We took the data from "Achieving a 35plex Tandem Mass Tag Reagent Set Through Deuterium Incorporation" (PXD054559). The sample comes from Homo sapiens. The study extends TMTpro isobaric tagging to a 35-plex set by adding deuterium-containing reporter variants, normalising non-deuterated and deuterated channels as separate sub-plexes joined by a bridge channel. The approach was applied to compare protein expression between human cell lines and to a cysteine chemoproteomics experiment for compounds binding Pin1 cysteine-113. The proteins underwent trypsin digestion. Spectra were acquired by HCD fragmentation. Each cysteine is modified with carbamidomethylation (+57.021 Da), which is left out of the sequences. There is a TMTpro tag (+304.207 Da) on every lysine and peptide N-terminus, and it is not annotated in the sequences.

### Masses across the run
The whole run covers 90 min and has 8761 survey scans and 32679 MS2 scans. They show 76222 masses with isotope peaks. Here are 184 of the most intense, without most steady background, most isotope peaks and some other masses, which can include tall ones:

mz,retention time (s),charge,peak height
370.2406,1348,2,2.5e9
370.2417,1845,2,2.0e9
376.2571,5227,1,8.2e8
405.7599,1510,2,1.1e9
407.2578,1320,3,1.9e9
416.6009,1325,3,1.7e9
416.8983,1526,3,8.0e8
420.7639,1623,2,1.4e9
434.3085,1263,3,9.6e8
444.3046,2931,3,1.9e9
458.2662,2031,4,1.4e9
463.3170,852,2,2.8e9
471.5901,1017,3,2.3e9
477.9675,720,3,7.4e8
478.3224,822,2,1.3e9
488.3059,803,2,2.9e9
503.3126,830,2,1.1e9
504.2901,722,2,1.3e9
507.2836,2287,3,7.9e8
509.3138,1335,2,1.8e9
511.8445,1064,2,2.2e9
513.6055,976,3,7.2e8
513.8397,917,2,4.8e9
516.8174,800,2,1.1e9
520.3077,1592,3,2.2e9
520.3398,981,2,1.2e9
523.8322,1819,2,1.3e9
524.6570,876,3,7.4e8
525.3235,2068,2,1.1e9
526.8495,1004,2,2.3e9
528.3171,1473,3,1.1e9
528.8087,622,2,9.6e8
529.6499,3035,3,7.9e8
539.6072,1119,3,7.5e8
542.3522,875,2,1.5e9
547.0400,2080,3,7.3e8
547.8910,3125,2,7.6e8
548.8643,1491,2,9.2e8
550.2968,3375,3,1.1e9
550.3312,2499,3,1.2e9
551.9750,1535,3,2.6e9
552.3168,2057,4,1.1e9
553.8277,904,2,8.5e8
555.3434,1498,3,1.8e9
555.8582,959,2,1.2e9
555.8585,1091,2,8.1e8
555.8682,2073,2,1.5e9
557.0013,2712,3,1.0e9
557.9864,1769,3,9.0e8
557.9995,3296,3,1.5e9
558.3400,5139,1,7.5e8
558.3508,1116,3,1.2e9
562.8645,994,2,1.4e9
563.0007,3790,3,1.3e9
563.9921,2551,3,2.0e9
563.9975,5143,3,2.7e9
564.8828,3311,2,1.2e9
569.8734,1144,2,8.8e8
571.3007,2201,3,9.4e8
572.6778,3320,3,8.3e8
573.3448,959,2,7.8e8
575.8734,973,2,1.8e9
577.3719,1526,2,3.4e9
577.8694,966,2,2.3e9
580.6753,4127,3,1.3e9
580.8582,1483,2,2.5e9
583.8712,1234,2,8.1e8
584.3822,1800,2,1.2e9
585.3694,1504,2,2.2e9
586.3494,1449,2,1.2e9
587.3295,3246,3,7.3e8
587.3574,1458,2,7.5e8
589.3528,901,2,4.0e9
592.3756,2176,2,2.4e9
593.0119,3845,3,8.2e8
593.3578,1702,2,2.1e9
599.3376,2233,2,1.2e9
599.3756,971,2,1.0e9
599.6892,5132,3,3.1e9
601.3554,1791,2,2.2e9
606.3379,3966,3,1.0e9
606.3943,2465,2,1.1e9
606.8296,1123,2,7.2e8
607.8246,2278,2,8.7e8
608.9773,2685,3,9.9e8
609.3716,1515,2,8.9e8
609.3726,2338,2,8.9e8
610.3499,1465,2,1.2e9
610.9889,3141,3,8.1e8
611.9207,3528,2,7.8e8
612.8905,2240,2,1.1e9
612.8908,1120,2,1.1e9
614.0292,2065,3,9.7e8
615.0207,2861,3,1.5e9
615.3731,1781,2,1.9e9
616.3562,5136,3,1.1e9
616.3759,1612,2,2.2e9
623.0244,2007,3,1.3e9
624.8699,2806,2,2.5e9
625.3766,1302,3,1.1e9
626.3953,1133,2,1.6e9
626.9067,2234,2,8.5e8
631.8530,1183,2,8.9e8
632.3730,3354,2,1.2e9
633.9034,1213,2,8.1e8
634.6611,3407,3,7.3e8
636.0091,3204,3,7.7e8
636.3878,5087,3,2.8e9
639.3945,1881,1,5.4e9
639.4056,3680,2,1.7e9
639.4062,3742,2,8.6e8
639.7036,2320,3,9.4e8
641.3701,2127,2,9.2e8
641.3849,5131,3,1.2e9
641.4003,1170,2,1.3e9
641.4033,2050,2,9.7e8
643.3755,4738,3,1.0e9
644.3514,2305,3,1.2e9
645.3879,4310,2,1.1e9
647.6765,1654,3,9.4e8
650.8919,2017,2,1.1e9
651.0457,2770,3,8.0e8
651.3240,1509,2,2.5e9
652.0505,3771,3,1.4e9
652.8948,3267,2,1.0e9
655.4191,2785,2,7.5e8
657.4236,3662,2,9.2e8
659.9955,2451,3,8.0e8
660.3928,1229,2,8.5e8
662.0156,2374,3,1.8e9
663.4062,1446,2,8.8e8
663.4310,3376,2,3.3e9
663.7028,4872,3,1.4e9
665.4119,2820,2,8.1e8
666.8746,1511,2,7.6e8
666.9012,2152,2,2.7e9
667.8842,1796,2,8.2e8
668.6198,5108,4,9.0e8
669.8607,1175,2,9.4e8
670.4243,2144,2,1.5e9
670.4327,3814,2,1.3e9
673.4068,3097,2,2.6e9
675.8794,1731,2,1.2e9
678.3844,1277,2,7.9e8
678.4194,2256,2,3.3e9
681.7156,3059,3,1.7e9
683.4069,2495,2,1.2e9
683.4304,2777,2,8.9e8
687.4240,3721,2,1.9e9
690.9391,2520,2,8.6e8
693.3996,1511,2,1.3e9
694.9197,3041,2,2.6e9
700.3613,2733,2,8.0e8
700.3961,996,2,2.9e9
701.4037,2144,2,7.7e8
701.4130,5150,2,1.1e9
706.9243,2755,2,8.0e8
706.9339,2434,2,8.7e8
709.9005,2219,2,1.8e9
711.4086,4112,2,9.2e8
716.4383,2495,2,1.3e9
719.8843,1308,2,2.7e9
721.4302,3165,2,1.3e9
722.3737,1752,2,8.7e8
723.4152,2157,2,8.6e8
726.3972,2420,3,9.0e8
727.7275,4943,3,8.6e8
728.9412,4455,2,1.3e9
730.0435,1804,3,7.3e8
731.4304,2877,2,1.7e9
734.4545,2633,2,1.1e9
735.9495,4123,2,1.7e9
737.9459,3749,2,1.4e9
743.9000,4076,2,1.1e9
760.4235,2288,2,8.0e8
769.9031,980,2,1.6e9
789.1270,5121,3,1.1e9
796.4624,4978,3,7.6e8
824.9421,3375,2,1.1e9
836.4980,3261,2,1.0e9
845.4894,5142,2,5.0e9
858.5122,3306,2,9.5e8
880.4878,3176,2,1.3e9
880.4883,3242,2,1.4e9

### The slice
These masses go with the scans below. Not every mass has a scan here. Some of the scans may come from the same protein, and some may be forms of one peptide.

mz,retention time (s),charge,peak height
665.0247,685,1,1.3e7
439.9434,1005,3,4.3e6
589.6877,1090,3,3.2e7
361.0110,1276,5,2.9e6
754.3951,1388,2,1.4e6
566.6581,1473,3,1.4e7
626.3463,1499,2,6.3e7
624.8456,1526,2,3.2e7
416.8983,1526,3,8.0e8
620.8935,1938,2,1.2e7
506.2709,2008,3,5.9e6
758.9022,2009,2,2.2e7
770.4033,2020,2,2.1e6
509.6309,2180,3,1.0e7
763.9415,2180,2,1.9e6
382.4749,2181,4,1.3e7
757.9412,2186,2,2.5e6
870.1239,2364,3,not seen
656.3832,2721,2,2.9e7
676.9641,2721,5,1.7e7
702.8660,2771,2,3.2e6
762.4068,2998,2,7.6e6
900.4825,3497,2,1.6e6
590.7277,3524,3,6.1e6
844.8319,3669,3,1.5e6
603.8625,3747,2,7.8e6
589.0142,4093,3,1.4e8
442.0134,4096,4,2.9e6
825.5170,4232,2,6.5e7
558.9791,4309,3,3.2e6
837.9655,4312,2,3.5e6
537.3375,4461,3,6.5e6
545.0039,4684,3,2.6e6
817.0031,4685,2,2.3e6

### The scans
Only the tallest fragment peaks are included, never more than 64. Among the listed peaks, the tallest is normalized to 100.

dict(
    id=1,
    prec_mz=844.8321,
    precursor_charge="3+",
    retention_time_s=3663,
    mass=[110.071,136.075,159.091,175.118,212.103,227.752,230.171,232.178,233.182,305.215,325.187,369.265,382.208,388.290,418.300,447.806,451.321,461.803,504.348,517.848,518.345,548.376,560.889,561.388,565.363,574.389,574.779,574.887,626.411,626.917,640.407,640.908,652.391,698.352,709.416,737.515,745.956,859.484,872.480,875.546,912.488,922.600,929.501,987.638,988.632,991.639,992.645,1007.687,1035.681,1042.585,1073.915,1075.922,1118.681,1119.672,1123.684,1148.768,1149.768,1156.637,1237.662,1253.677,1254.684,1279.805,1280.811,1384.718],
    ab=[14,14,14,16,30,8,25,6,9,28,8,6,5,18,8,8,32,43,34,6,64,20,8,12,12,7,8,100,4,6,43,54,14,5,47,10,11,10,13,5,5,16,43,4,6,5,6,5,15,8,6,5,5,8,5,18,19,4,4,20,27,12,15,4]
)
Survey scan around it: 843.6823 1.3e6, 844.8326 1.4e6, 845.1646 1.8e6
Identified fragments: Y immonium at 136.075, int PN at 212.103, intact tag at 305.215, int PNI at 325.187, b1++ at 369.265, int PNIG at 382.208, y1 at 451.321, b3++ at 461.803, b4++ at 518.345, y2 at 565.363, b5++ at 574.887, b6++ at 640.407, b6++ 13C at 640.908, y3 at 652.391, y4 at 709.416, b1 at 737.515, b8++ at 745.956, y5 at 872.480, b3 at 922.600, y6 at 929.501, a4 at 1007.687, b4 at 1035.681, y7 at 1042.585, b5 at 1148.768, b5 13C at 1149.768, y8 at 1156.637, y9 at 1253.677, y9 13C at 1254.684, b6 at 1279.805, b6 13C at 1280.811, y10 at 1384.718
Candidate: KGQILMPNIGYGSNK - high
Source protein: Large ribosomal subunit protein eL32 (RPL32, P62910)

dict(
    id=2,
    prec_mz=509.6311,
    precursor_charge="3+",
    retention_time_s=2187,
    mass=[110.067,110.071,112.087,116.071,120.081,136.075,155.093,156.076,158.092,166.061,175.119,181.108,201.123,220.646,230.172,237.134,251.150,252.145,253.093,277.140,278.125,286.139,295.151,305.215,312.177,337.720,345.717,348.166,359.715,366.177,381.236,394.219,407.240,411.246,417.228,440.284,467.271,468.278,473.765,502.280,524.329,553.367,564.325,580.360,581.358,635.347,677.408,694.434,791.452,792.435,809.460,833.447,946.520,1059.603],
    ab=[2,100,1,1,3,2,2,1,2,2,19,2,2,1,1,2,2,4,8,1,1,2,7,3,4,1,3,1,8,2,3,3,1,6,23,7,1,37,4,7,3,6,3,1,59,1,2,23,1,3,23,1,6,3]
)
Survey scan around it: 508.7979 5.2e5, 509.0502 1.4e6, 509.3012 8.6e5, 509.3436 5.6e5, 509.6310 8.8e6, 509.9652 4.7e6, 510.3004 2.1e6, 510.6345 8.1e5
Identified fragments: H immonium at 110.071, R-NH3 immonium at 112.087, Y immonium at 136.075, y1-NH3 at 158.092, y1 at 175.119, int VH at 237.134, int LH at 251.150, int HD at 253.093, int DLG at 286.139, y2-NH3 at 295.151, intact tag at 305.215, y2 at 312.177, b3++ at 359.715, int LHD at 366.177, y3-NH3 at 394.219, int GIVH at 407.240, y3 at 411.246, b4++ at 417.228, a1 at 440.284, b1 at 468.278, b5++ at 473.765, b6++ at 502.280, y4 at 524.329, a2 at 553.367, y5-NH3 at 564.325, b2 at 581.358, y6-NH3 at 677.408, y6 at 694.434, y7-H2O at 791.452, y7-NH3 at 792.435, y7 at 809.460, b4 at 833.447, y9 at 1059.603
Candidate: YLHDLGIVHR - high
Source protein: Calcium/calmodulin-dependent protein kinase type 1 (CAMK1, Q14012)

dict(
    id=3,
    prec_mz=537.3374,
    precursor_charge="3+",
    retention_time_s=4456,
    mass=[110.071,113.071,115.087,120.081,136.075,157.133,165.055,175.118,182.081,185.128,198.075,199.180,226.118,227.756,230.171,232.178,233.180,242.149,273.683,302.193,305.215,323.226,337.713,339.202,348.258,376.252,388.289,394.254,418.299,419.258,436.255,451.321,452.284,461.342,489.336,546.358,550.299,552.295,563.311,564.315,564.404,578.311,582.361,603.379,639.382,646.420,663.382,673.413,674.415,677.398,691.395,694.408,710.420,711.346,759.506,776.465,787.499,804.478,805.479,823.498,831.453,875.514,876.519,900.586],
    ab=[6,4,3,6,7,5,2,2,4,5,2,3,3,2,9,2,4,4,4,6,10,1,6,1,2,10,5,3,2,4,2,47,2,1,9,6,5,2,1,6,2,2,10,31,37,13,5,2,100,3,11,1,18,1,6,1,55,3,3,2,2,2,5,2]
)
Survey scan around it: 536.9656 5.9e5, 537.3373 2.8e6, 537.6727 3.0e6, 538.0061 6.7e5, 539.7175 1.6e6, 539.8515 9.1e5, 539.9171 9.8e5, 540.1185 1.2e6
Identified fragments: int AL-CO at 157.133, int AL at 185.128, int GAL at 242.149, intact tag at 305.215, a1 at 348.258, b1 at 376.252, y1 at 451.321, a2 at 461.342, b2 at 489.336, b3 at 546.358, y2 at 582.361, b4 at 603.379, y3 at 639.382, a5 at 646.420, b5 at 674.415, y4 at 710.420, a6 at 759.506, b6 at 787.499, y5 at 823.498, b7 at 900.586
Candidate: AIGGALLAGMK - high
Source protein: Protein SCO1 homolog, mitochondrial (SCO1, O75880)

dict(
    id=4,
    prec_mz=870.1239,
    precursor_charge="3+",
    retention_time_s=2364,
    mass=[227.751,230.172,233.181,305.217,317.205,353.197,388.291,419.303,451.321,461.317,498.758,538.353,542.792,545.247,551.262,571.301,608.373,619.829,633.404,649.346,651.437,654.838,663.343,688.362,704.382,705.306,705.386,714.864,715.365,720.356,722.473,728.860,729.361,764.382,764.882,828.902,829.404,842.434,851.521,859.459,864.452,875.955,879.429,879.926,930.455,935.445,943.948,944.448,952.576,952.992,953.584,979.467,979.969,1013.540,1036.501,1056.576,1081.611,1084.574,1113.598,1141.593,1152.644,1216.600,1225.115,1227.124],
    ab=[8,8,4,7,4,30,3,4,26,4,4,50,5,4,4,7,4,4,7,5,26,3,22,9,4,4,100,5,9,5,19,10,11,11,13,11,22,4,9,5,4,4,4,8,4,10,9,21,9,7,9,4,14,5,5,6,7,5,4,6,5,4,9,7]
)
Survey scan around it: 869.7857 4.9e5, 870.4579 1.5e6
Identified fragments: intact tag at 305.217, b3++ at 353.197, y1 at 451.321, b1 at 461.317, b7-NH3++ at 498.758, y2 at 538.353, b8++ at 542.792, b9++ at 571.301, b10++ at 619.829, y3 at 651.437, b11-NH3++ at 654.838, b11++ at 663.343, b3-NH3 at 688.362, b3 at 705.386, b12-NH3++ at 720.356, y4 at 722.473, b12++ at 728.860, b12++ 13C at 729.361, b13++ at 764.382, b13++ 13C at 764.882, b14++ at 828.902, b5-NH3 at 842.434, y5 at 851.521, b5 at 859.459, p-NH3+++ at 864.452, b15++ at 879.429, b16-NH3++ at 935.445, b16++ at 943.948, y6 at 952.576, y6 13C at 953.584, b17++ at 979.467, b7 at 1013.540, a8 at 1056.576, y7 at 1081.611, b8 at 1084.574, a9 at 1113.598, b9 at 1141.593, y8 at 1152.644
Candidate: REDPGPGAGPSMAETEALSK - high
Source protein: Isoform 3 of Protein HTATIP2 (HTATIP2, Q9BUP3-3)

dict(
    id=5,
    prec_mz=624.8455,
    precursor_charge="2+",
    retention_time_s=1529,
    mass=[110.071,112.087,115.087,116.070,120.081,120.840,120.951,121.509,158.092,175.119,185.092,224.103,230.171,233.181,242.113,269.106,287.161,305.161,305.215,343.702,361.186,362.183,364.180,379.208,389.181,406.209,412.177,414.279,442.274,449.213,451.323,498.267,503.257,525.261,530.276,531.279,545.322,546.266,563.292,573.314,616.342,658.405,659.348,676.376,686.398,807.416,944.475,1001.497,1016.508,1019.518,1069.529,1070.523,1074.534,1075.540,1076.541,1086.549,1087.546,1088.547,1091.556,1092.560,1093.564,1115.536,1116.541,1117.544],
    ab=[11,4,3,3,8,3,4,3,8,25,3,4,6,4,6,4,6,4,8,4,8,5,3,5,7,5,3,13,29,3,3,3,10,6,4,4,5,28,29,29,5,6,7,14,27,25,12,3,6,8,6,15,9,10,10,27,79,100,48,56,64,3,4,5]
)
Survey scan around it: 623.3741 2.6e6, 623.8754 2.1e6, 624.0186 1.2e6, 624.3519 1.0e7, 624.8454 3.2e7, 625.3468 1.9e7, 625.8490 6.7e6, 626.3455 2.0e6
Identified fragments: H immonium at 110.071, R-NH3 immonium at 112.087, F immonium at 120.081, y1-NH3 at 158.092, y1 at 175.119, int PSG-H2O at 224.103, int PSG at 242.113, y2-NH3 at 305.161, intact tag at 305.215, y3-NH3 at 362.183, y3 at 379.208, int PSGF at 389.181, a1 at 414.279, b1 at 442.274, y4-NH3 at 449.213, a2 at 545.322, y5-NH3 at 546.266, y5 at 563.292, b2 at 573.314, a3 at 658.405, y6-NH3 at 659.348, y6 at 676.376, b3 at 686.398, y7 at 807.416
Candidate: HMLPSGFR - high
Source protein: Large ribosomal subunit protein eL32 (RPL32, P62910)

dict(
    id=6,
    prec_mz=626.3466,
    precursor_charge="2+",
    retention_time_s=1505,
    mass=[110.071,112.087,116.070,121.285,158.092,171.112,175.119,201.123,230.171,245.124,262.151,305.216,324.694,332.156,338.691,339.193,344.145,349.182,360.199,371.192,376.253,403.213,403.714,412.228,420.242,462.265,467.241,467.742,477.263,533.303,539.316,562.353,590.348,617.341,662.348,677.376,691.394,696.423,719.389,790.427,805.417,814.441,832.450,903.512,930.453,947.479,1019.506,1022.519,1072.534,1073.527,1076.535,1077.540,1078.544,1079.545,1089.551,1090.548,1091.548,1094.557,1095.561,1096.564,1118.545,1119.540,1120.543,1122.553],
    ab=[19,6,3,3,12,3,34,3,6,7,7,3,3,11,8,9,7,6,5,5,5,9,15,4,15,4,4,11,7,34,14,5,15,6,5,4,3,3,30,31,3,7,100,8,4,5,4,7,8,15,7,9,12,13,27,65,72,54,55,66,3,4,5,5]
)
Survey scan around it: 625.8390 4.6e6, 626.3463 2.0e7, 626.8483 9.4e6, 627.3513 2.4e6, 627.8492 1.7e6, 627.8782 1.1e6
Identified fragments: R-NH3 immonium at 112.087, y1-NH3 at 158.092, y1 at 175.119, y2-NH3 at 245.124, y2 at 262.151, intact tag at 305.216, y3-NH3 at 332.156, y3 at 349.182, int GIEA at 371.192, b1 at 420.242, y4 at 462.265, b2 at 477.263, y5 at 533.303, a3 at 562.353, b3 at 590.348, p-H2O++ at 617.341, y6 at 662.348, a4 at 691.394, b4 at 719.389, b5 at 790.427, y8-H2O at 814.441, y8 at 832.450, b6 at 903.512
Candidate: DGIEALSSR - high
Source protein: Ubiquitin carboxyl-terminal hydrolase 24 (USP24, Q9UPU5)

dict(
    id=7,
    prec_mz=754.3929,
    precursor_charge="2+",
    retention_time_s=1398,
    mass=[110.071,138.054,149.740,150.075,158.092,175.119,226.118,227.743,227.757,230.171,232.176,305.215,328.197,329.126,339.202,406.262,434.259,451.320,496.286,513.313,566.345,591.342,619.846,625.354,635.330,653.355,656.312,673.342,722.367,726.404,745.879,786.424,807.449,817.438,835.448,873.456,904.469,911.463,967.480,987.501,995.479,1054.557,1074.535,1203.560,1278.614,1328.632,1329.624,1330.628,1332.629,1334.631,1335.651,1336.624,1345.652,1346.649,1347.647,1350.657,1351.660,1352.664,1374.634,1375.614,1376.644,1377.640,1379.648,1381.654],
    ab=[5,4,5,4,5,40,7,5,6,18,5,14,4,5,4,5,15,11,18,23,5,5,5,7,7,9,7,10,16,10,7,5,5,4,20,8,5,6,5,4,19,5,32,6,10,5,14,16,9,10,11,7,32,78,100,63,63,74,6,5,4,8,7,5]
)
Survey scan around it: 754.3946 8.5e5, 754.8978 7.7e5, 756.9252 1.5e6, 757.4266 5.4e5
Identified fragments: y1-NH3 at 158.092, y1 at 175.119, int PAG at 226.118, intact tag at 305.215, y3-NH3 at 328.197, int CPA at 329.126, int PAGI at 339.202, a1 at 406.262, b1 at 434.259, y5-NH3 at 496.286, y5 at 513.313, b3 at 635.330, y6-NH3 at 656.312, y6 at 673.342, b4 at 722.367, p-NH3++ at 745.879, y7 at 786.424, a5 at 807.449, b5-H2O at 817.438, b5 at 835.448, y8 at 873.456, a6 at 967.480, y9 at 987.501, b6 at 995.479, y10 at 1074.535, b9-NH3 at 1203.560
Candidate: ESNSLCPAGIR - fairly high
Source protein: Ubiquitin carboxyl-terminal hydrolase 24 (USP24, Q9UPU5)

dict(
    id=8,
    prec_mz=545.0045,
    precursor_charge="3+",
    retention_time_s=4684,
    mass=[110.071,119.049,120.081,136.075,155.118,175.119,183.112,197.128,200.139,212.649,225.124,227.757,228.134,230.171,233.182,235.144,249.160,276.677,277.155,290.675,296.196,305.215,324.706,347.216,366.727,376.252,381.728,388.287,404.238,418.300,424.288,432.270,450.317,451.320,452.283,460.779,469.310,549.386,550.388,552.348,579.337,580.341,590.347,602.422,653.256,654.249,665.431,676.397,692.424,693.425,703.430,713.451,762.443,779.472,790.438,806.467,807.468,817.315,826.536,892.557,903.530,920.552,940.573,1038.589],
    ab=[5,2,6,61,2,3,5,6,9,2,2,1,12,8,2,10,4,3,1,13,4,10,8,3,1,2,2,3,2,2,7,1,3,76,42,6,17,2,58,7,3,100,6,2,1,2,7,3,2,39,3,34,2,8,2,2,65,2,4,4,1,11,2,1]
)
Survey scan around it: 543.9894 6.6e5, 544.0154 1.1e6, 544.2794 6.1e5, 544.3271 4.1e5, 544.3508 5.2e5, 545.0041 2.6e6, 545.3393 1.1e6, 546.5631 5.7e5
Identified fragments: F immonium at 120.081, Y immonium at 136.075, int IN-CO at 200.139, int IN at 228.134, int IY-CO at 249.160, int IY at 277.155, intact tag at 305.215, a1 at 424.288, y1 at 451.320, b1 at 452.283, y2 at 550.388, a2 at 552.348, b2 at 580.341, a3 at 665.431, b3-NH3 at 676.397, b3 at 693.425, y3 at 713.451, a4 at 779.472, b4-NH3 at 790.438, b4 at 807.468, y4 at 826.536, a5 at 892.557, b5-NH3 at 903.530, b5 at 920.552, y5 at 940.573
Candidate: FQINIYVK - high
Source protein: Lysosome membrane protein 2 (SCARB2, Q14108)

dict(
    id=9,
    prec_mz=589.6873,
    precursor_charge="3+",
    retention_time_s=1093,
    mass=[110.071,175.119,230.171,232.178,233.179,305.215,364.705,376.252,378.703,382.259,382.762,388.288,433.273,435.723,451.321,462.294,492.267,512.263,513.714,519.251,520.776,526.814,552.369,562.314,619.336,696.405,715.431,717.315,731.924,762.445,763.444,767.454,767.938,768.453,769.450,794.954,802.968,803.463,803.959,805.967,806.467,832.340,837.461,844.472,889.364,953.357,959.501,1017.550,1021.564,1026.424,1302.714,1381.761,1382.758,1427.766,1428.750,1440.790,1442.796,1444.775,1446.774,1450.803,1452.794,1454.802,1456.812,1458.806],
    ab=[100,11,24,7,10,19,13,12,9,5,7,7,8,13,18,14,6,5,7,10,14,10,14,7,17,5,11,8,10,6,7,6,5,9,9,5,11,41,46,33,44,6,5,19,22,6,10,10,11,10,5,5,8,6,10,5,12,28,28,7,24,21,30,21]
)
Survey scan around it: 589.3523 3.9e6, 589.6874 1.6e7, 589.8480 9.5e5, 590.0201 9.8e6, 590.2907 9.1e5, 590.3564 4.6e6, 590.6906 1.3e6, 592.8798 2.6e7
Identified fragments: intact tag at 305.215, b1 at 376.252, y1 at 451.321, b3++ at 462.294, b4++ at 526.814, y2 at 552.369, y6++ at 696.405, y3 at 715.431, y4 at 844.472, y5 at 959.501
Candidate: AKDEYTK - fairly high
Source protein: mRNA-decapping enzyme 1B (DCP1B, Q8IZD4)

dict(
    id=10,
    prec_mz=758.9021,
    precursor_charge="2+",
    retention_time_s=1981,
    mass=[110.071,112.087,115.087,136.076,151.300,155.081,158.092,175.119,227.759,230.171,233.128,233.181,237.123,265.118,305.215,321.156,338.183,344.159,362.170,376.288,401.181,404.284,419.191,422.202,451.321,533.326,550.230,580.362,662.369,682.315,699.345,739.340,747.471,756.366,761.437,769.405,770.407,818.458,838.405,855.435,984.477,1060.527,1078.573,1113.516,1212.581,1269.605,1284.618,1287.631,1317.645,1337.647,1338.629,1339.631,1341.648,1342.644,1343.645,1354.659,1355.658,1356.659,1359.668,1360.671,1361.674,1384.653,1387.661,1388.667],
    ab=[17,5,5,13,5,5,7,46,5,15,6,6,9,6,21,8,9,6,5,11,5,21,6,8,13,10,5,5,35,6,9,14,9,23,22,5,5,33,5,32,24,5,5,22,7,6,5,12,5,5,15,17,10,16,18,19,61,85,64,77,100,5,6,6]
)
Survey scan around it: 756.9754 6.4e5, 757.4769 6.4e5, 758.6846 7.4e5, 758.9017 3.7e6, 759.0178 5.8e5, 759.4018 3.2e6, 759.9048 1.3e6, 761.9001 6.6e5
Identified fragments: R-NH3 immonium at 112.087, Y immonium at 136.076, y1-NH3 at 158.092, y1 at 175.119, intact tag at 305.215, y2-NH3 at 321.156, y2 at 338.183, int PYT-H2O at 344.159, int PYT at 362.170, a1 at 376.288, b1 at 404.284, int GPYT at 419.191, y3-NH3 at 422.202, b2 at 533.326, b3 at 662.369, y5-NH3 at 682.315, y5 at 699.345, y6-NH3 at 739.340, y6 at 756.366, b4 at 761.437, b5 at 818.458, y7-NH3 at 838.405, y7 at 855.435, y8 at 984.477, b7 at 1078.573, y9 at 1113.516
Candidate: VEEVGPYTYR - high
Source protein: Lysosome membrane protein 2 (SCARB2, Q14108)

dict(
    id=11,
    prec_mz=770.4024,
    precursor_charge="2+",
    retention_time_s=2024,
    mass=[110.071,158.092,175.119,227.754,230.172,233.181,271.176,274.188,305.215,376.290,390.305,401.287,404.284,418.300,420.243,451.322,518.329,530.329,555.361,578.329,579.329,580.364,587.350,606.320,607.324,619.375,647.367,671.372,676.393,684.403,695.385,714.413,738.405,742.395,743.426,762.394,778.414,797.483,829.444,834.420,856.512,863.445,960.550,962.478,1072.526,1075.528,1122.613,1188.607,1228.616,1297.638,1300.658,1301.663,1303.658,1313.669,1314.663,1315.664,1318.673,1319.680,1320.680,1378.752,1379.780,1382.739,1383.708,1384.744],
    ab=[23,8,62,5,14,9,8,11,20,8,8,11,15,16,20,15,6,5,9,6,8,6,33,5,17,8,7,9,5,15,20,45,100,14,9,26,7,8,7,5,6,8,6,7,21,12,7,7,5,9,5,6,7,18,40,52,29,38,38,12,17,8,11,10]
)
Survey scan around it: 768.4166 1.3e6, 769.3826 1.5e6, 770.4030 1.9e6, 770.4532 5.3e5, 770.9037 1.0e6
Identified fragments: y1-NH3 at 158.092, y1 at 175.119, y2-NH3 at 271.176, intact tag at 305.215, a1 at 376.290, y3 at 401.287, b1 at 404.284, b2 at 518.329, y4 at 530.329, a3 at 619.375, b3 at 647.367, y6-CH4SO at 714.413, p-CH4SO++ at 738.405, b4 at 762.394, y6 at 778.414, y7-CH4SO at 829.444, b5 at 863.445, y9-CH4SO at 1072.526, b7-CH4SO at 1075.528, b8-CH4SO at 1188.607
Candidate: VNEDTM(+15.99)ELLR - low; else VNEDTM(+15.99)ELIR - very low
Source protein: Long-chain fatty acid transport protein 1 (SLC27A1, Q6PCB7) (or a close relative)

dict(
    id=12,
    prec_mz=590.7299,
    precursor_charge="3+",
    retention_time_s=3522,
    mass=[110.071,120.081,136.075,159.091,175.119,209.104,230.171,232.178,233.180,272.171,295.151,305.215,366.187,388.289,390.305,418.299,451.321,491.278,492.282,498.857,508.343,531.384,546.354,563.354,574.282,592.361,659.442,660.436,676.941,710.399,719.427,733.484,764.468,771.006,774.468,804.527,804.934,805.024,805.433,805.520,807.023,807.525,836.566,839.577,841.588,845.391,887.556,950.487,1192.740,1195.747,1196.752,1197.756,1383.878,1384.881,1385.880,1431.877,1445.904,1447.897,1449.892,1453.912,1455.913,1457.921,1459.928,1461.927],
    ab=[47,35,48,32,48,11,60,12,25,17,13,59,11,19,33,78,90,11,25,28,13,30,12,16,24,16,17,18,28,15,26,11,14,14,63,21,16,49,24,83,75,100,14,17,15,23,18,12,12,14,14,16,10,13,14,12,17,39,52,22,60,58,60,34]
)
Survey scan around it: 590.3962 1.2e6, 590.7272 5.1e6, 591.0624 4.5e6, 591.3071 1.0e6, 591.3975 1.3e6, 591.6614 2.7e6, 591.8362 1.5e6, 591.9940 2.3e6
Identified fragments: intact tag at 305.215, a1 at 390.305, b1 at 418.299, y1 at 451.321, y3++ at 498.857, b2 at 531.384, b3 at 659.442, b6++ at 660.436, y6++ at 676.941, b4 at 774.468, b5 at 887.556
Candidate: IIQDLKK - low; else LLQDLKK - very low; else ILQDLKK - very low
Source protein: Ubiquitin carboxyl-terminal hydrolase 24 (USP24, Q9UPU5) (or a close relative)

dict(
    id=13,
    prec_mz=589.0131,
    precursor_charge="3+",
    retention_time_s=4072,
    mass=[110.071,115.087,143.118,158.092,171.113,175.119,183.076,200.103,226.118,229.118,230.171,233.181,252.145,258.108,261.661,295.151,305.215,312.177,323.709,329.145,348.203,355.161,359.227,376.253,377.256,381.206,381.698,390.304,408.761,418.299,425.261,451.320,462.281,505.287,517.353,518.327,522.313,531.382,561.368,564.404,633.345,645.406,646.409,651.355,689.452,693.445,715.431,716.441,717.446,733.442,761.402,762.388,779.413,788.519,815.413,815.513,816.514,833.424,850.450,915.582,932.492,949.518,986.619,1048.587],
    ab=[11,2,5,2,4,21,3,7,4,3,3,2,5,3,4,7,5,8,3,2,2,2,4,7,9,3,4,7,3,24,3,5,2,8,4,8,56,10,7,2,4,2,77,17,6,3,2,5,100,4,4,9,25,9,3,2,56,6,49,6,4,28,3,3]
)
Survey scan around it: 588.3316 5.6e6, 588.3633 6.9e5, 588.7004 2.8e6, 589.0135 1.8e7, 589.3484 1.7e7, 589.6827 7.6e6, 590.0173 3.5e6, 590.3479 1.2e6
Identified fragments: H immonium at 110.071, int AV-CO at 143.118, y1-NH3 at 158.092, int AV at 171.113, y1 at 175.119, int AQ at 200.103, int LD at 229.118, int QE at 258.108, y4++ at 261.661, y2-NH3 at 295.151, intact tag at 305.215, y2 at 312.177, int AQE at 329.145, int PLH at 348.203, int QEP at 355.161, y6-H2O++ at 381.206, y6-NH3++ at 381.698, a1 at 390.304, b1 at 418.299, y3 at 425.261, y4-NH3 at 505.287, y4 at 522.313, b2 at 531.382, y5-H2O at 633.345, b3 at 646.409, y5 at 651.355, a4 at 689.452, b4 at 717.446, y6-H2O at 761.402, y6-NH3 at 762.388, y6 at 779.413, a5 at 788.519, b5 at 816.514, y7-NH3 at 833.424, y7 at 850.450, b6 at 915.582, y8-NH3 at 932.492, y8 at 949.518, b7 at 986.619, y9 at 1048.587
Candidate: ILDAVVAQEPLHR - high
Source protein: 116 kDa U5 small nuclear ribonucleoprotein component (EFTUD2, Q15029)

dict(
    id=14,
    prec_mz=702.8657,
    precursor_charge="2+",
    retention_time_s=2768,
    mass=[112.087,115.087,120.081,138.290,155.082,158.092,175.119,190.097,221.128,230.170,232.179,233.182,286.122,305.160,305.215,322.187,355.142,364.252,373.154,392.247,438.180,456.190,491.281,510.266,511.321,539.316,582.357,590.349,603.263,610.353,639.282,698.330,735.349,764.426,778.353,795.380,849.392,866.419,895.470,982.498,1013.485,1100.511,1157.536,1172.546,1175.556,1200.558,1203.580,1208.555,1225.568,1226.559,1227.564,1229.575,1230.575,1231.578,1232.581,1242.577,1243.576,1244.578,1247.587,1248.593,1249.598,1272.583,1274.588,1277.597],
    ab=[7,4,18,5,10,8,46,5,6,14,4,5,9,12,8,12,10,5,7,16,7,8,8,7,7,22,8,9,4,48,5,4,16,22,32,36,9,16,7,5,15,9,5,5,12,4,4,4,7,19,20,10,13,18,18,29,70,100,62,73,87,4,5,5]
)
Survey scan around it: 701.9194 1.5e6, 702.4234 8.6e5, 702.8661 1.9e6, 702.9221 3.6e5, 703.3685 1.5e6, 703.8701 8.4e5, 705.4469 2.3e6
Identified fragments: R-NH3 immonium at 112.087, F immonium at 120.081, y1-NH3 at 158.092, y1 at 175.119, int PGM at 286.122, y2-NH3 at 305.160, intact tag at 305.215, y2 at 322.187, a1 at 364.252, int PGMS at 373.154, b1 at 392.247, y4 at 510.266, a2 at 511.321, b2 at 539.316, a3 at 582.357, b3 at 610.353, y6 at 698.330, b5 at 764.426, y7-NH3 at 778.353, y7 at 795.380, y8-NH3 at 849.392, y8 at 866.419, b6 at 895.470, b7 at 982.498, y9 at 1013.485
Candidate: SFAPGMSTFR - high
Source protein: Ubiquitin carboxyl-terminal hydrolase 24 (USP24, Q9UPU5)

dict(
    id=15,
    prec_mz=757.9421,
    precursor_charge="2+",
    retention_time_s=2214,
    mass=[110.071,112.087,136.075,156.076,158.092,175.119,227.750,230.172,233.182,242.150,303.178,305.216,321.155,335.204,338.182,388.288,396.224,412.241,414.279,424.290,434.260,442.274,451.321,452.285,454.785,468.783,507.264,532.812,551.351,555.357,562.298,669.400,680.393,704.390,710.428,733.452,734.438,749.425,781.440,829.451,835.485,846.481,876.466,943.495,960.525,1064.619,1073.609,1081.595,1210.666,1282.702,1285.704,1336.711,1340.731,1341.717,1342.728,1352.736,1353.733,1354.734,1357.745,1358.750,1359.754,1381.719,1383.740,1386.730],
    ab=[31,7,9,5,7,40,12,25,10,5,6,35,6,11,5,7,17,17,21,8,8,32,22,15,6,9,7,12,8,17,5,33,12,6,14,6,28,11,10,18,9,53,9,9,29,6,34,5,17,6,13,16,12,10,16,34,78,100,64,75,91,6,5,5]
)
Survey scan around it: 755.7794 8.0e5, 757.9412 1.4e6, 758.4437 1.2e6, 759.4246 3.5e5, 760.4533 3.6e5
Identified fragments: H immonium at 110.071, R-NH3 immonium at 112.087, Y immonium at 136.075, y1-NH3 at 158.092, y1 at 175.119, intact tag at 305.216, y2-NH3 at 321.155, y2 at 338.182, int PGLQ at 396.224, b5++ at 412.241, a1 at 414.279, b1 at 442.274, b6++ at 468.783, b7++ at 532.812, b2 at 555.357, y4-NH3 at 562.298, b3 at 669.400, y6 at 749.425, y7-NH3 at 829.451, y7 at 846.481, y8-NH3 at 943.495, y8 at 960.525, b7 at 1064.619, y9 at 1073.609
Candidate: HLNPGLQLYR - high
Source protein: Arf-GAP with coiled-coil, ANK repeat and PH domain-containing protein 2 (ACAP2, Q15057)

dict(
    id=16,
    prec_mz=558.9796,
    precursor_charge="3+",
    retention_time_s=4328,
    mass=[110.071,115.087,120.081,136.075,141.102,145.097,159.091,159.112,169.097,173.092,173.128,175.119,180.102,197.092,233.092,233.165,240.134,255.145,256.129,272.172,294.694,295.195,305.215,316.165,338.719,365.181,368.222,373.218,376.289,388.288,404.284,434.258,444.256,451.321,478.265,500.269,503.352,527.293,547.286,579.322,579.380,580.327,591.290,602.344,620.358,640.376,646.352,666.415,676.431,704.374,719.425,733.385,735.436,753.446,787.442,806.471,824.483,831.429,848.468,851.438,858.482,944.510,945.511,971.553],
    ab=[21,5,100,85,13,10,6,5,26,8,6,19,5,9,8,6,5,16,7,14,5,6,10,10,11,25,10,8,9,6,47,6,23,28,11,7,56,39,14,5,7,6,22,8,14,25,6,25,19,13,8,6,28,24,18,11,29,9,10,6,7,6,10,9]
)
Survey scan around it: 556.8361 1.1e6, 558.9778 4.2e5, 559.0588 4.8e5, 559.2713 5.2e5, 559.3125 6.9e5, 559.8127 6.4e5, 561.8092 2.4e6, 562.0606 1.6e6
Identified fragments: F immonium at 120.081, Y immonium at 136.075, int AT-CO at 145.097, int AT at 173.092, y1 at 175.119, y2-NH3 at 255.145, y2 at 272.172, intact tag at 305.215, y3 at 373.218, a1 at 376.289, b1 at 404.284, y4 at 444.256, b2 at 503.352, y5-CH4SO at 527.293, y5 at 591.290, y6-CH4SO at 640.376, b3 at 666.415, y6 at 704.374, b4-H2O at 735.436, b4 at 753.446, y7-CH4SO at 787.442, b5-H2O at 806.471, b5 at 824.483, y7 at 851.438, y8-CH4SO at 858.482, y9-CH4SO at 945.511, b6 at 971.553
Candidate: VVYSAFLM(+15.99)ATPR - high
Source protein: 116 kDa U5 small nuclear ribonucleoprotein component (EFTUD2, Q15029)

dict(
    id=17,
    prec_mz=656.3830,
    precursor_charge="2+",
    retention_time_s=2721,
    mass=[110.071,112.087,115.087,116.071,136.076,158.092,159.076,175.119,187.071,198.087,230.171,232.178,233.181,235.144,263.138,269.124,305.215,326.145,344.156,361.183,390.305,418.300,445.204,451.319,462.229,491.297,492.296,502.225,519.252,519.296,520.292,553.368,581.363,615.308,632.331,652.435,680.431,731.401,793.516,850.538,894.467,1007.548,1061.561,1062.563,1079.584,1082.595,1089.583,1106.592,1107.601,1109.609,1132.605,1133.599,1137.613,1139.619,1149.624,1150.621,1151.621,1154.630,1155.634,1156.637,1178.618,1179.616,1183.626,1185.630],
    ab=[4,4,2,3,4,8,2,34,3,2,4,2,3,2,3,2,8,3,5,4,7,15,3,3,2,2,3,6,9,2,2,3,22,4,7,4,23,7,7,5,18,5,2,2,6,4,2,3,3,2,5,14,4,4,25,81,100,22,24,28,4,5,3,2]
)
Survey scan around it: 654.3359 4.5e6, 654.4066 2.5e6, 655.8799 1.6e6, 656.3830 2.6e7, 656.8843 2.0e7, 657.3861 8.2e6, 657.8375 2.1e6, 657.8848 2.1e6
Identified fragments: R-NH3 immonium at 112.087, Y immonium at 136.076, y1-NH3 at 158.092, y1 at 175.119, intact tag at 305.215, y3-NH3 at 344.156, y3 at 361.183, a1 at 390.305, b1 at 418.300, y4-NH3 at 445.204, y4 at 462.229, y5-NH3 at 502.225, y5 at 519.252, a2 at 553.368, b2 at 581.363, y6-NH3 at 615.308, y6 at 632.331, a3 at 652.435, b3 at 680.431, y7 at 731.401, b4 at 793.516, b5 at 850.538, y8 at 894.467
Candidate: LYVIGTGER - high
Source protein: NudC domain-containing protein 1 (NUDCD1, Q96RS6)

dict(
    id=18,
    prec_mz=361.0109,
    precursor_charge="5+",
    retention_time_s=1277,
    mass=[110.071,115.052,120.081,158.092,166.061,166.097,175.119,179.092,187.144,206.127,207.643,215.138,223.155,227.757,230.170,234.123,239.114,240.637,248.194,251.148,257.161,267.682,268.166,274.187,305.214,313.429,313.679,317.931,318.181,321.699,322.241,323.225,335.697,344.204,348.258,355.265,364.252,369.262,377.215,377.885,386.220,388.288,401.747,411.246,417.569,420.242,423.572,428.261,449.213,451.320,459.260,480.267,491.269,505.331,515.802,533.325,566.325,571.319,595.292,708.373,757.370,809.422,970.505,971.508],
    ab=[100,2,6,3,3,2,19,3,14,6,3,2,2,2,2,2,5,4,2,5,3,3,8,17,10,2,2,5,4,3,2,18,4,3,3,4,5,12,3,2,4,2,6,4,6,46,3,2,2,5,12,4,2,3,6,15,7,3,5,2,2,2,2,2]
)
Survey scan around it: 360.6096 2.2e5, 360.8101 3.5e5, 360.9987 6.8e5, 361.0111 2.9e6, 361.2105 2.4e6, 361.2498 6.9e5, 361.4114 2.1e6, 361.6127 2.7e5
Identified fragments: no assignments
Candidate: no confident match

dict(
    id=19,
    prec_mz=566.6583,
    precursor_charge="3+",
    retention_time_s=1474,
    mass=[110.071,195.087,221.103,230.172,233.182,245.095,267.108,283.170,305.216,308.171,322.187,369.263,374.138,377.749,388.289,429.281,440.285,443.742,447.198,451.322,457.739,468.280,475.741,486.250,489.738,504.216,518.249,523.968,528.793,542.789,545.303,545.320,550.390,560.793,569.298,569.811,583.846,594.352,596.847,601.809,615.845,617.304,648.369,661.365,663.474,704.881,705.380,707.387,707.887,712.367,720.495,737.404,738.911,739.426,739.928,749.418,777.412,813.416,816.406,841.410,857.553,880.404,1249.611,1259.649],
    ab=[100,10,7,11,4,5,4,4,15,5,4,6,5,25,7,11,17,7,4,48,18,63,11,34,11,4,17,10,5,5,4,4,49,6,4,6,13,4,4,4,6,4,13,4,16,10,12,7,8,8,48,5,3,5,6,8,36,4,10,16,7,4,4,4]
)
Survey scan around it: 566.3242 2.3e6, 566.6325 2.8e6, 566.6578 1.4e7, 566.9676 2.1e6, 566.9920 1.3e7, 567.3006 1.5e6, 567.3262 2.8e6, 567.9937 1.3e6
Identified fragments: H immonium at 110.071, int HG at 195.087, int PM(+15.99) at 245.095, int EH at 267.108, intact tag at 305.216, int HGI at 308.171, int PM(+15.99)E at 374.138, y5++ at 429.281, a1 at 440.285, y1 at 451.322, b1 at 468.280, b5++ at 489.738, b6++ at 518.249, y2 at 550.390, y8-CH4SO++ at 583.846, y8++ at 615.845, b3-CH4SO at 648.369, y3 at 663.474, b3 at 712.367, y4 at 720.495, b4-CH4SO at 777.412, a4 at 813.416, b4 at 841.410, y5 at 857.553
Candidate: YPM(+15.99)EHGIVK - high
Source protein: Alpha-centractin (ACTR1A, P61163)

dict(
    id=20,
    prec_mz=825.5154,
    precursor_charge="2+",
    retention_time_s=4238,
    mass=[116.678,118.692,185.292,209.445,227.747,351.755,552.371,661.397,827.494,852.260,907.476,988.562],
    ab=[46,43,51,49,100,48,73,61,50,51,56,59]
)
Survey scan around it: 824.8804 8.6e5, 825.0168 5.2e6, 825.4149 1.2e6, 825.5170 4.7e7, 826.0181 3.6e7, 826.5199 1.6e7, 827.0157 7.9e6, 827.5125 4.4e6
Identified fragments: no assignments
Candidate: unassigned

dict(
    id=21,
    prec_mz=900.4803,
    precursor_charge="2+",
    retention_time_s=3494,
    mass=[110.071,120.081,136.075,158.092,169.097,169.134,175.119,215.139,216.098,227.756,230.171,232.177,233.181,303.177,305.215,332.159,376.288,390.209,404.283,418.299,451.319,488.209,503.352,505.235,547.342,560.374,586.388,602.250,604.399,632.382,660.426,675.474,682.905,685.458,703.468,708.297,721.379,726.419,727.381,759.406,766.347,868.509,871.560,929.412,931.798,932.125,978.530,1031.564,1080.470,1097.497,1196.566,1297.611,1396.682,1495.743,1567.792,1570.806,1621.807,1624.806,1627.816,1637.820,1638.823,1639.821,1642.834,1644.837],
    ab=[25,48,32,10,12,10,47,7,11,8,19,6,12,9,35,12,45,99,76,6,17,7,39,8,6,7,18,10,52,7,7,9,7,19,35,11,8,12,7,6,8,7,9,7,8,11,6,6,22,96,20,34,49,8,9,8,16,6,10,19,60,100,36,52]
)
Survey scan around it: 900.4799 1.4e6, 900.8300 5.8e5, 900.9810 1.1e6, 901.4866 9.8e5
Identified fragments: no assignments
Candidate: not identified

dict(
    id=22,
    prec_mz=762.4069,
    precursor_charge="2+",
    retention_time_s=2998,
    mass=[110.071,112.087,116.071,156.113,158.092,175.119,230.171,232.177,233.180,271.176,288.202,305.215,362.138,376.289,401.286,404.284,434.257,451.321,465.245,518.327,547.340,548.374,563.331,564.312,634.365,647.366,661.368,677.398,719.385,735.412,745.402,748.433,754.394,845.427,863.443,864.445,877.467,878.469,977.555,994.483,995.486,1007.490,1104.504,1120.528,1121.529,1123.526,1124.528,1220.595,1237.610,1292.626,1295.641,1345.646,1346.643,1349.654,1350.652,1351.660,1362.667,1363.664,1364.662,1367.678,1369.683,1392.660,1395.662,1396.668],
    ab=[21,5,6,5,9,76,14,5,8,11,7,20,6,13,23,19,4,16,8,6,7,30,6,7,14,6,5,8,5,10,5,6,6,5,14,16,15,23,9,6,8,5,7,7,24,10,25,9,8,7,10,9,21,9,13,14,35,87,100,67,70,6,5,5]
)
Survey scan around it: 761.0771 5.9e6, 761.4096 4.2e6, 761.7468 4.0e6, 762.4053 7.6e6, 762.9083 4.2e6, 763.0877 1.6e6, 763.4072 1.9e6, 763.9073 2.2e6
Identified fragments: R-NH3 immonium at 112.087, y1-NH3 at 158.092, y1 at 175.119, y2-NH3 at 271.176, y2 at 288.202, intact tag at 305.215, int TME at 362.138, a1 at 376.289, y3 at 401.286, b1 at 404.284, b2 at 518.327, b3 at 647.366, y5 at 661.368, b5-H2O at 845.427, b5 at 863.443, b6 at 994.483, y9 at 1120.528, b7 at 1123.526
Candidate: VNEDTMELLR - low; else VNEDTMELIR - very low
Source protein: Long-chain fatty acid transport protein 1 (SLC27A1, Q6PCB7) (or a close relative)

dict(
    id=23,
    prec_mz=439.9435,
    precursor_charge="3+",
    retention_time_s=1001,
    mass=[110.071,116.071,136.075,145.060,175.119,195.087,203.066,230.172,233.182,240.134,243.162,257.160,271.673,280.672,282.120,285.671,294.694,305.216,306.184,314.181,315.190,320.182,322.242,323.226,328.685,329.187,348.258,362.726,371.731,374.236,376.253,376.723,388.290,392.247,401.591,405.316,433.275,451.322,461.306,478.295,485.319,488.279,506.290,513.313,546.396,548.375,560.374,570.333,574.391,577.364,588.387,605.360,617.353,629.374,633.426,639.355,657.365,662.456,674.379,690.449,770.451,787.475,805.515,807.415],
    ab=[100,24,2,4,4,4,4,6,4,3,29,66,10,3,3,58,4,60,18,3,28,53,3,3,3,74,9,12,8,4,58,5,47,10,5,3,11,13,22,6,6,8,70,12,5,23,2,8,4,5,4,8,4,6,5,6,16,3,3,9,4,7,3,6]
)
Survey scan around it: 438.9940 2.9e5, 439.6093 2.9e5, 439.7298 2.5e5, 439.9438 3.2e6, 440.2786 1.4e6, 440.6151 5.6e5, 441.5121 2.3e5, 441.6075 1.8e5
Identified fragments: H immonium at 110.071, y1 at 116.071, int GS at 145.060, int HG at 195.087, b2++ at 257.160, int HGS at 282.120, b3++ at 285.671, intact tag at 305.216, b4-H2O++ at 320.182, b4++ at 329.187, a1 at 348.258, b1 at 376.253, b5-H2O++ at 376.723, a2 at 485.319, b2 at 513.313, int LK at 546.396, y2 at 548.375, b3 at 570.333, a4 at 629.374, int SLK at 633.426, b4-H2O at 639.355, b4 at 657.365, int GSLK at 690.449, b5 at 770.451, y5 at 805.515
Candidate: AHGSLKP - high
Source protein: Isoform 3 of Protein HTATIP2 (HTATIP2, Q9BUP3-3) (or a close relative)

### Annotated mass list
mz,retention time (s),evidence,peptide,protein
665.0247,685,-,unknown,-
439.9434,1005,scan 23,AHGSLKP,HTATIP2 (or a close relative)
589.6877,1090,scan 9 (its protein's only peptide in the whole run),AKDEYTK,DCP1B (rests on one peptide)
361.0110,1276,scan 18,unknown,-
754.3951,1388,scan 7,ESNSLCPAGIR,USP24
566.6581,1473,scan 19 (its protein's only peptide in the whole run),YPM(+15.99)EHGIVK,ACTR1A (rests on one peptide)
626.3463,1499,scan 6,DGIEALSSR,USP24
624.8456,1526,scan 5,HMLPSGFR,RPL32
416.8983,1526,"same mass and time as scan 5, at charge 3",HMLPSGFR,RPL32
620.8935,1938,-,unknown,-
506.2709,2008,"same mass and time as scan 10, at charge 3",VEEVGPYTYR,SCARB2
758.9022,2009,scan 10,VEEVGPYTYR,SCARB2
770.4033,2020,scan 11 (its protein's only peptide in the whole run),VNEDTM(+15.99)ELLR (I or L uncertain),SLC27A1 (or a close relative) (rests on one peptide)
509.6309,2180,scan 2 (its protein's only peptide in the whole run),YLHDLGIVHR,CAMK1 (rests on one peptide)
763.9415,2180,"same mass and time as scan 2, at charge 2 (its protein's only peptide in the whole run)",YLHDLGIVHR,CAMK1 (rests on one peptide)
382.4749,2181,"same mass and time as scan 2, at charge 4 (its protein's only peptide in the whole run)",YLHDLGIVHR,CAMK1 (rests on one peptide)
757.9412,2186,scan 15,HLNPGLQLYR,ACAP2
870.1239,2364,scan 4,REDPGPGAGPSMAETEALSK,HTATIP2
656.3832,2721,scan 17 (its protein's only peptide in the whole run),LYVIGTGER,NUDCD1 (rests on one peptide)
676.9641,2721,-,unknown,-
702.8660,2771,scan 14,SFAPGMSTFR,USP24
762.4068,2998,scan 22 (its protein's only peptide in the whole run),VNEDTMELLR (I or L uncertain),SLC27A1 (or a close relative) (rests on one peptide)
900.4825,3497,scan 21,unknown,-
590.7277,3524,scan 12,IIQDLKK (I or L uncertain),USP24 (or a close relative)
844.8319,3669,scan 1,KGQILMPNIGYGSNK,RPL32
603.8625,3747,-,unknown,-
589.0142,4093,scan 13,ILDAVVAQEPLHR,EFTUD2
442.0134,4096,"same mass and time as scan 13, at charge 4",ILDAVVAQEPLHR,EFTUD2
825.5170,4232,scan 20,unknown,-
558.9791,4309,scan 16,VVYSAFLM(+15.99)ATPR,EFTUD2
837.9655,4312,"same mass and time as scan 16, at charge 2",VVYSAFLM(+15.99)ATPR,EFTUD2
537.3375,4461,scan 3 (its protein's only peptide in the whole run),AIGGALLAGMK,SCO1 (rests on one peptide)
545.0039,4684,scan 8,FQINIYVK,SCARB2
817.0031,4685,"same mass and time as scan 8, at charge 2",FQINIYVK,SCARB2

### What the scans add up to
- Scans 1 and 5: 2 peptides of Large ribosomal subunit protein eL32 (RPL32, P62910). These scans cover residues 50-64 and 68-75 of its 135 residues.
- Scans 4 and 23: 2 peptides of Isoform 3 of Protein HTATIP2 (HTATIP2, Q9BUP3-3). These scans cover residues 24-43 and 270-276 of its 276 residues. 1 of the peptides could also come from a close relative.
- Scans 6, 7, 12 and 14: 4 peptides of Ubiquitin carboxyl-terminal hydrolase 24 (USP24, Q9UPU5). These scans cover residues 658-664, 1164-1173, 1263-1271 and 1357-1367 of its 2620 residues. 1 of the peptides could also come from a close relative.
- Scans 8 and 10: 2 peptides of Lysosome membrane protein 2 (SCARB2, Q14108). These scans cover residues 83-92 and 383-390 of its 478 residues.
- Scans 13 and 16: 2 peptides of 116 kDa U5 small nuclear ribonucleoprotein component (EFTUD2, Q15029). These scans cover residues 791-803 and 815-826 of its 972 residues.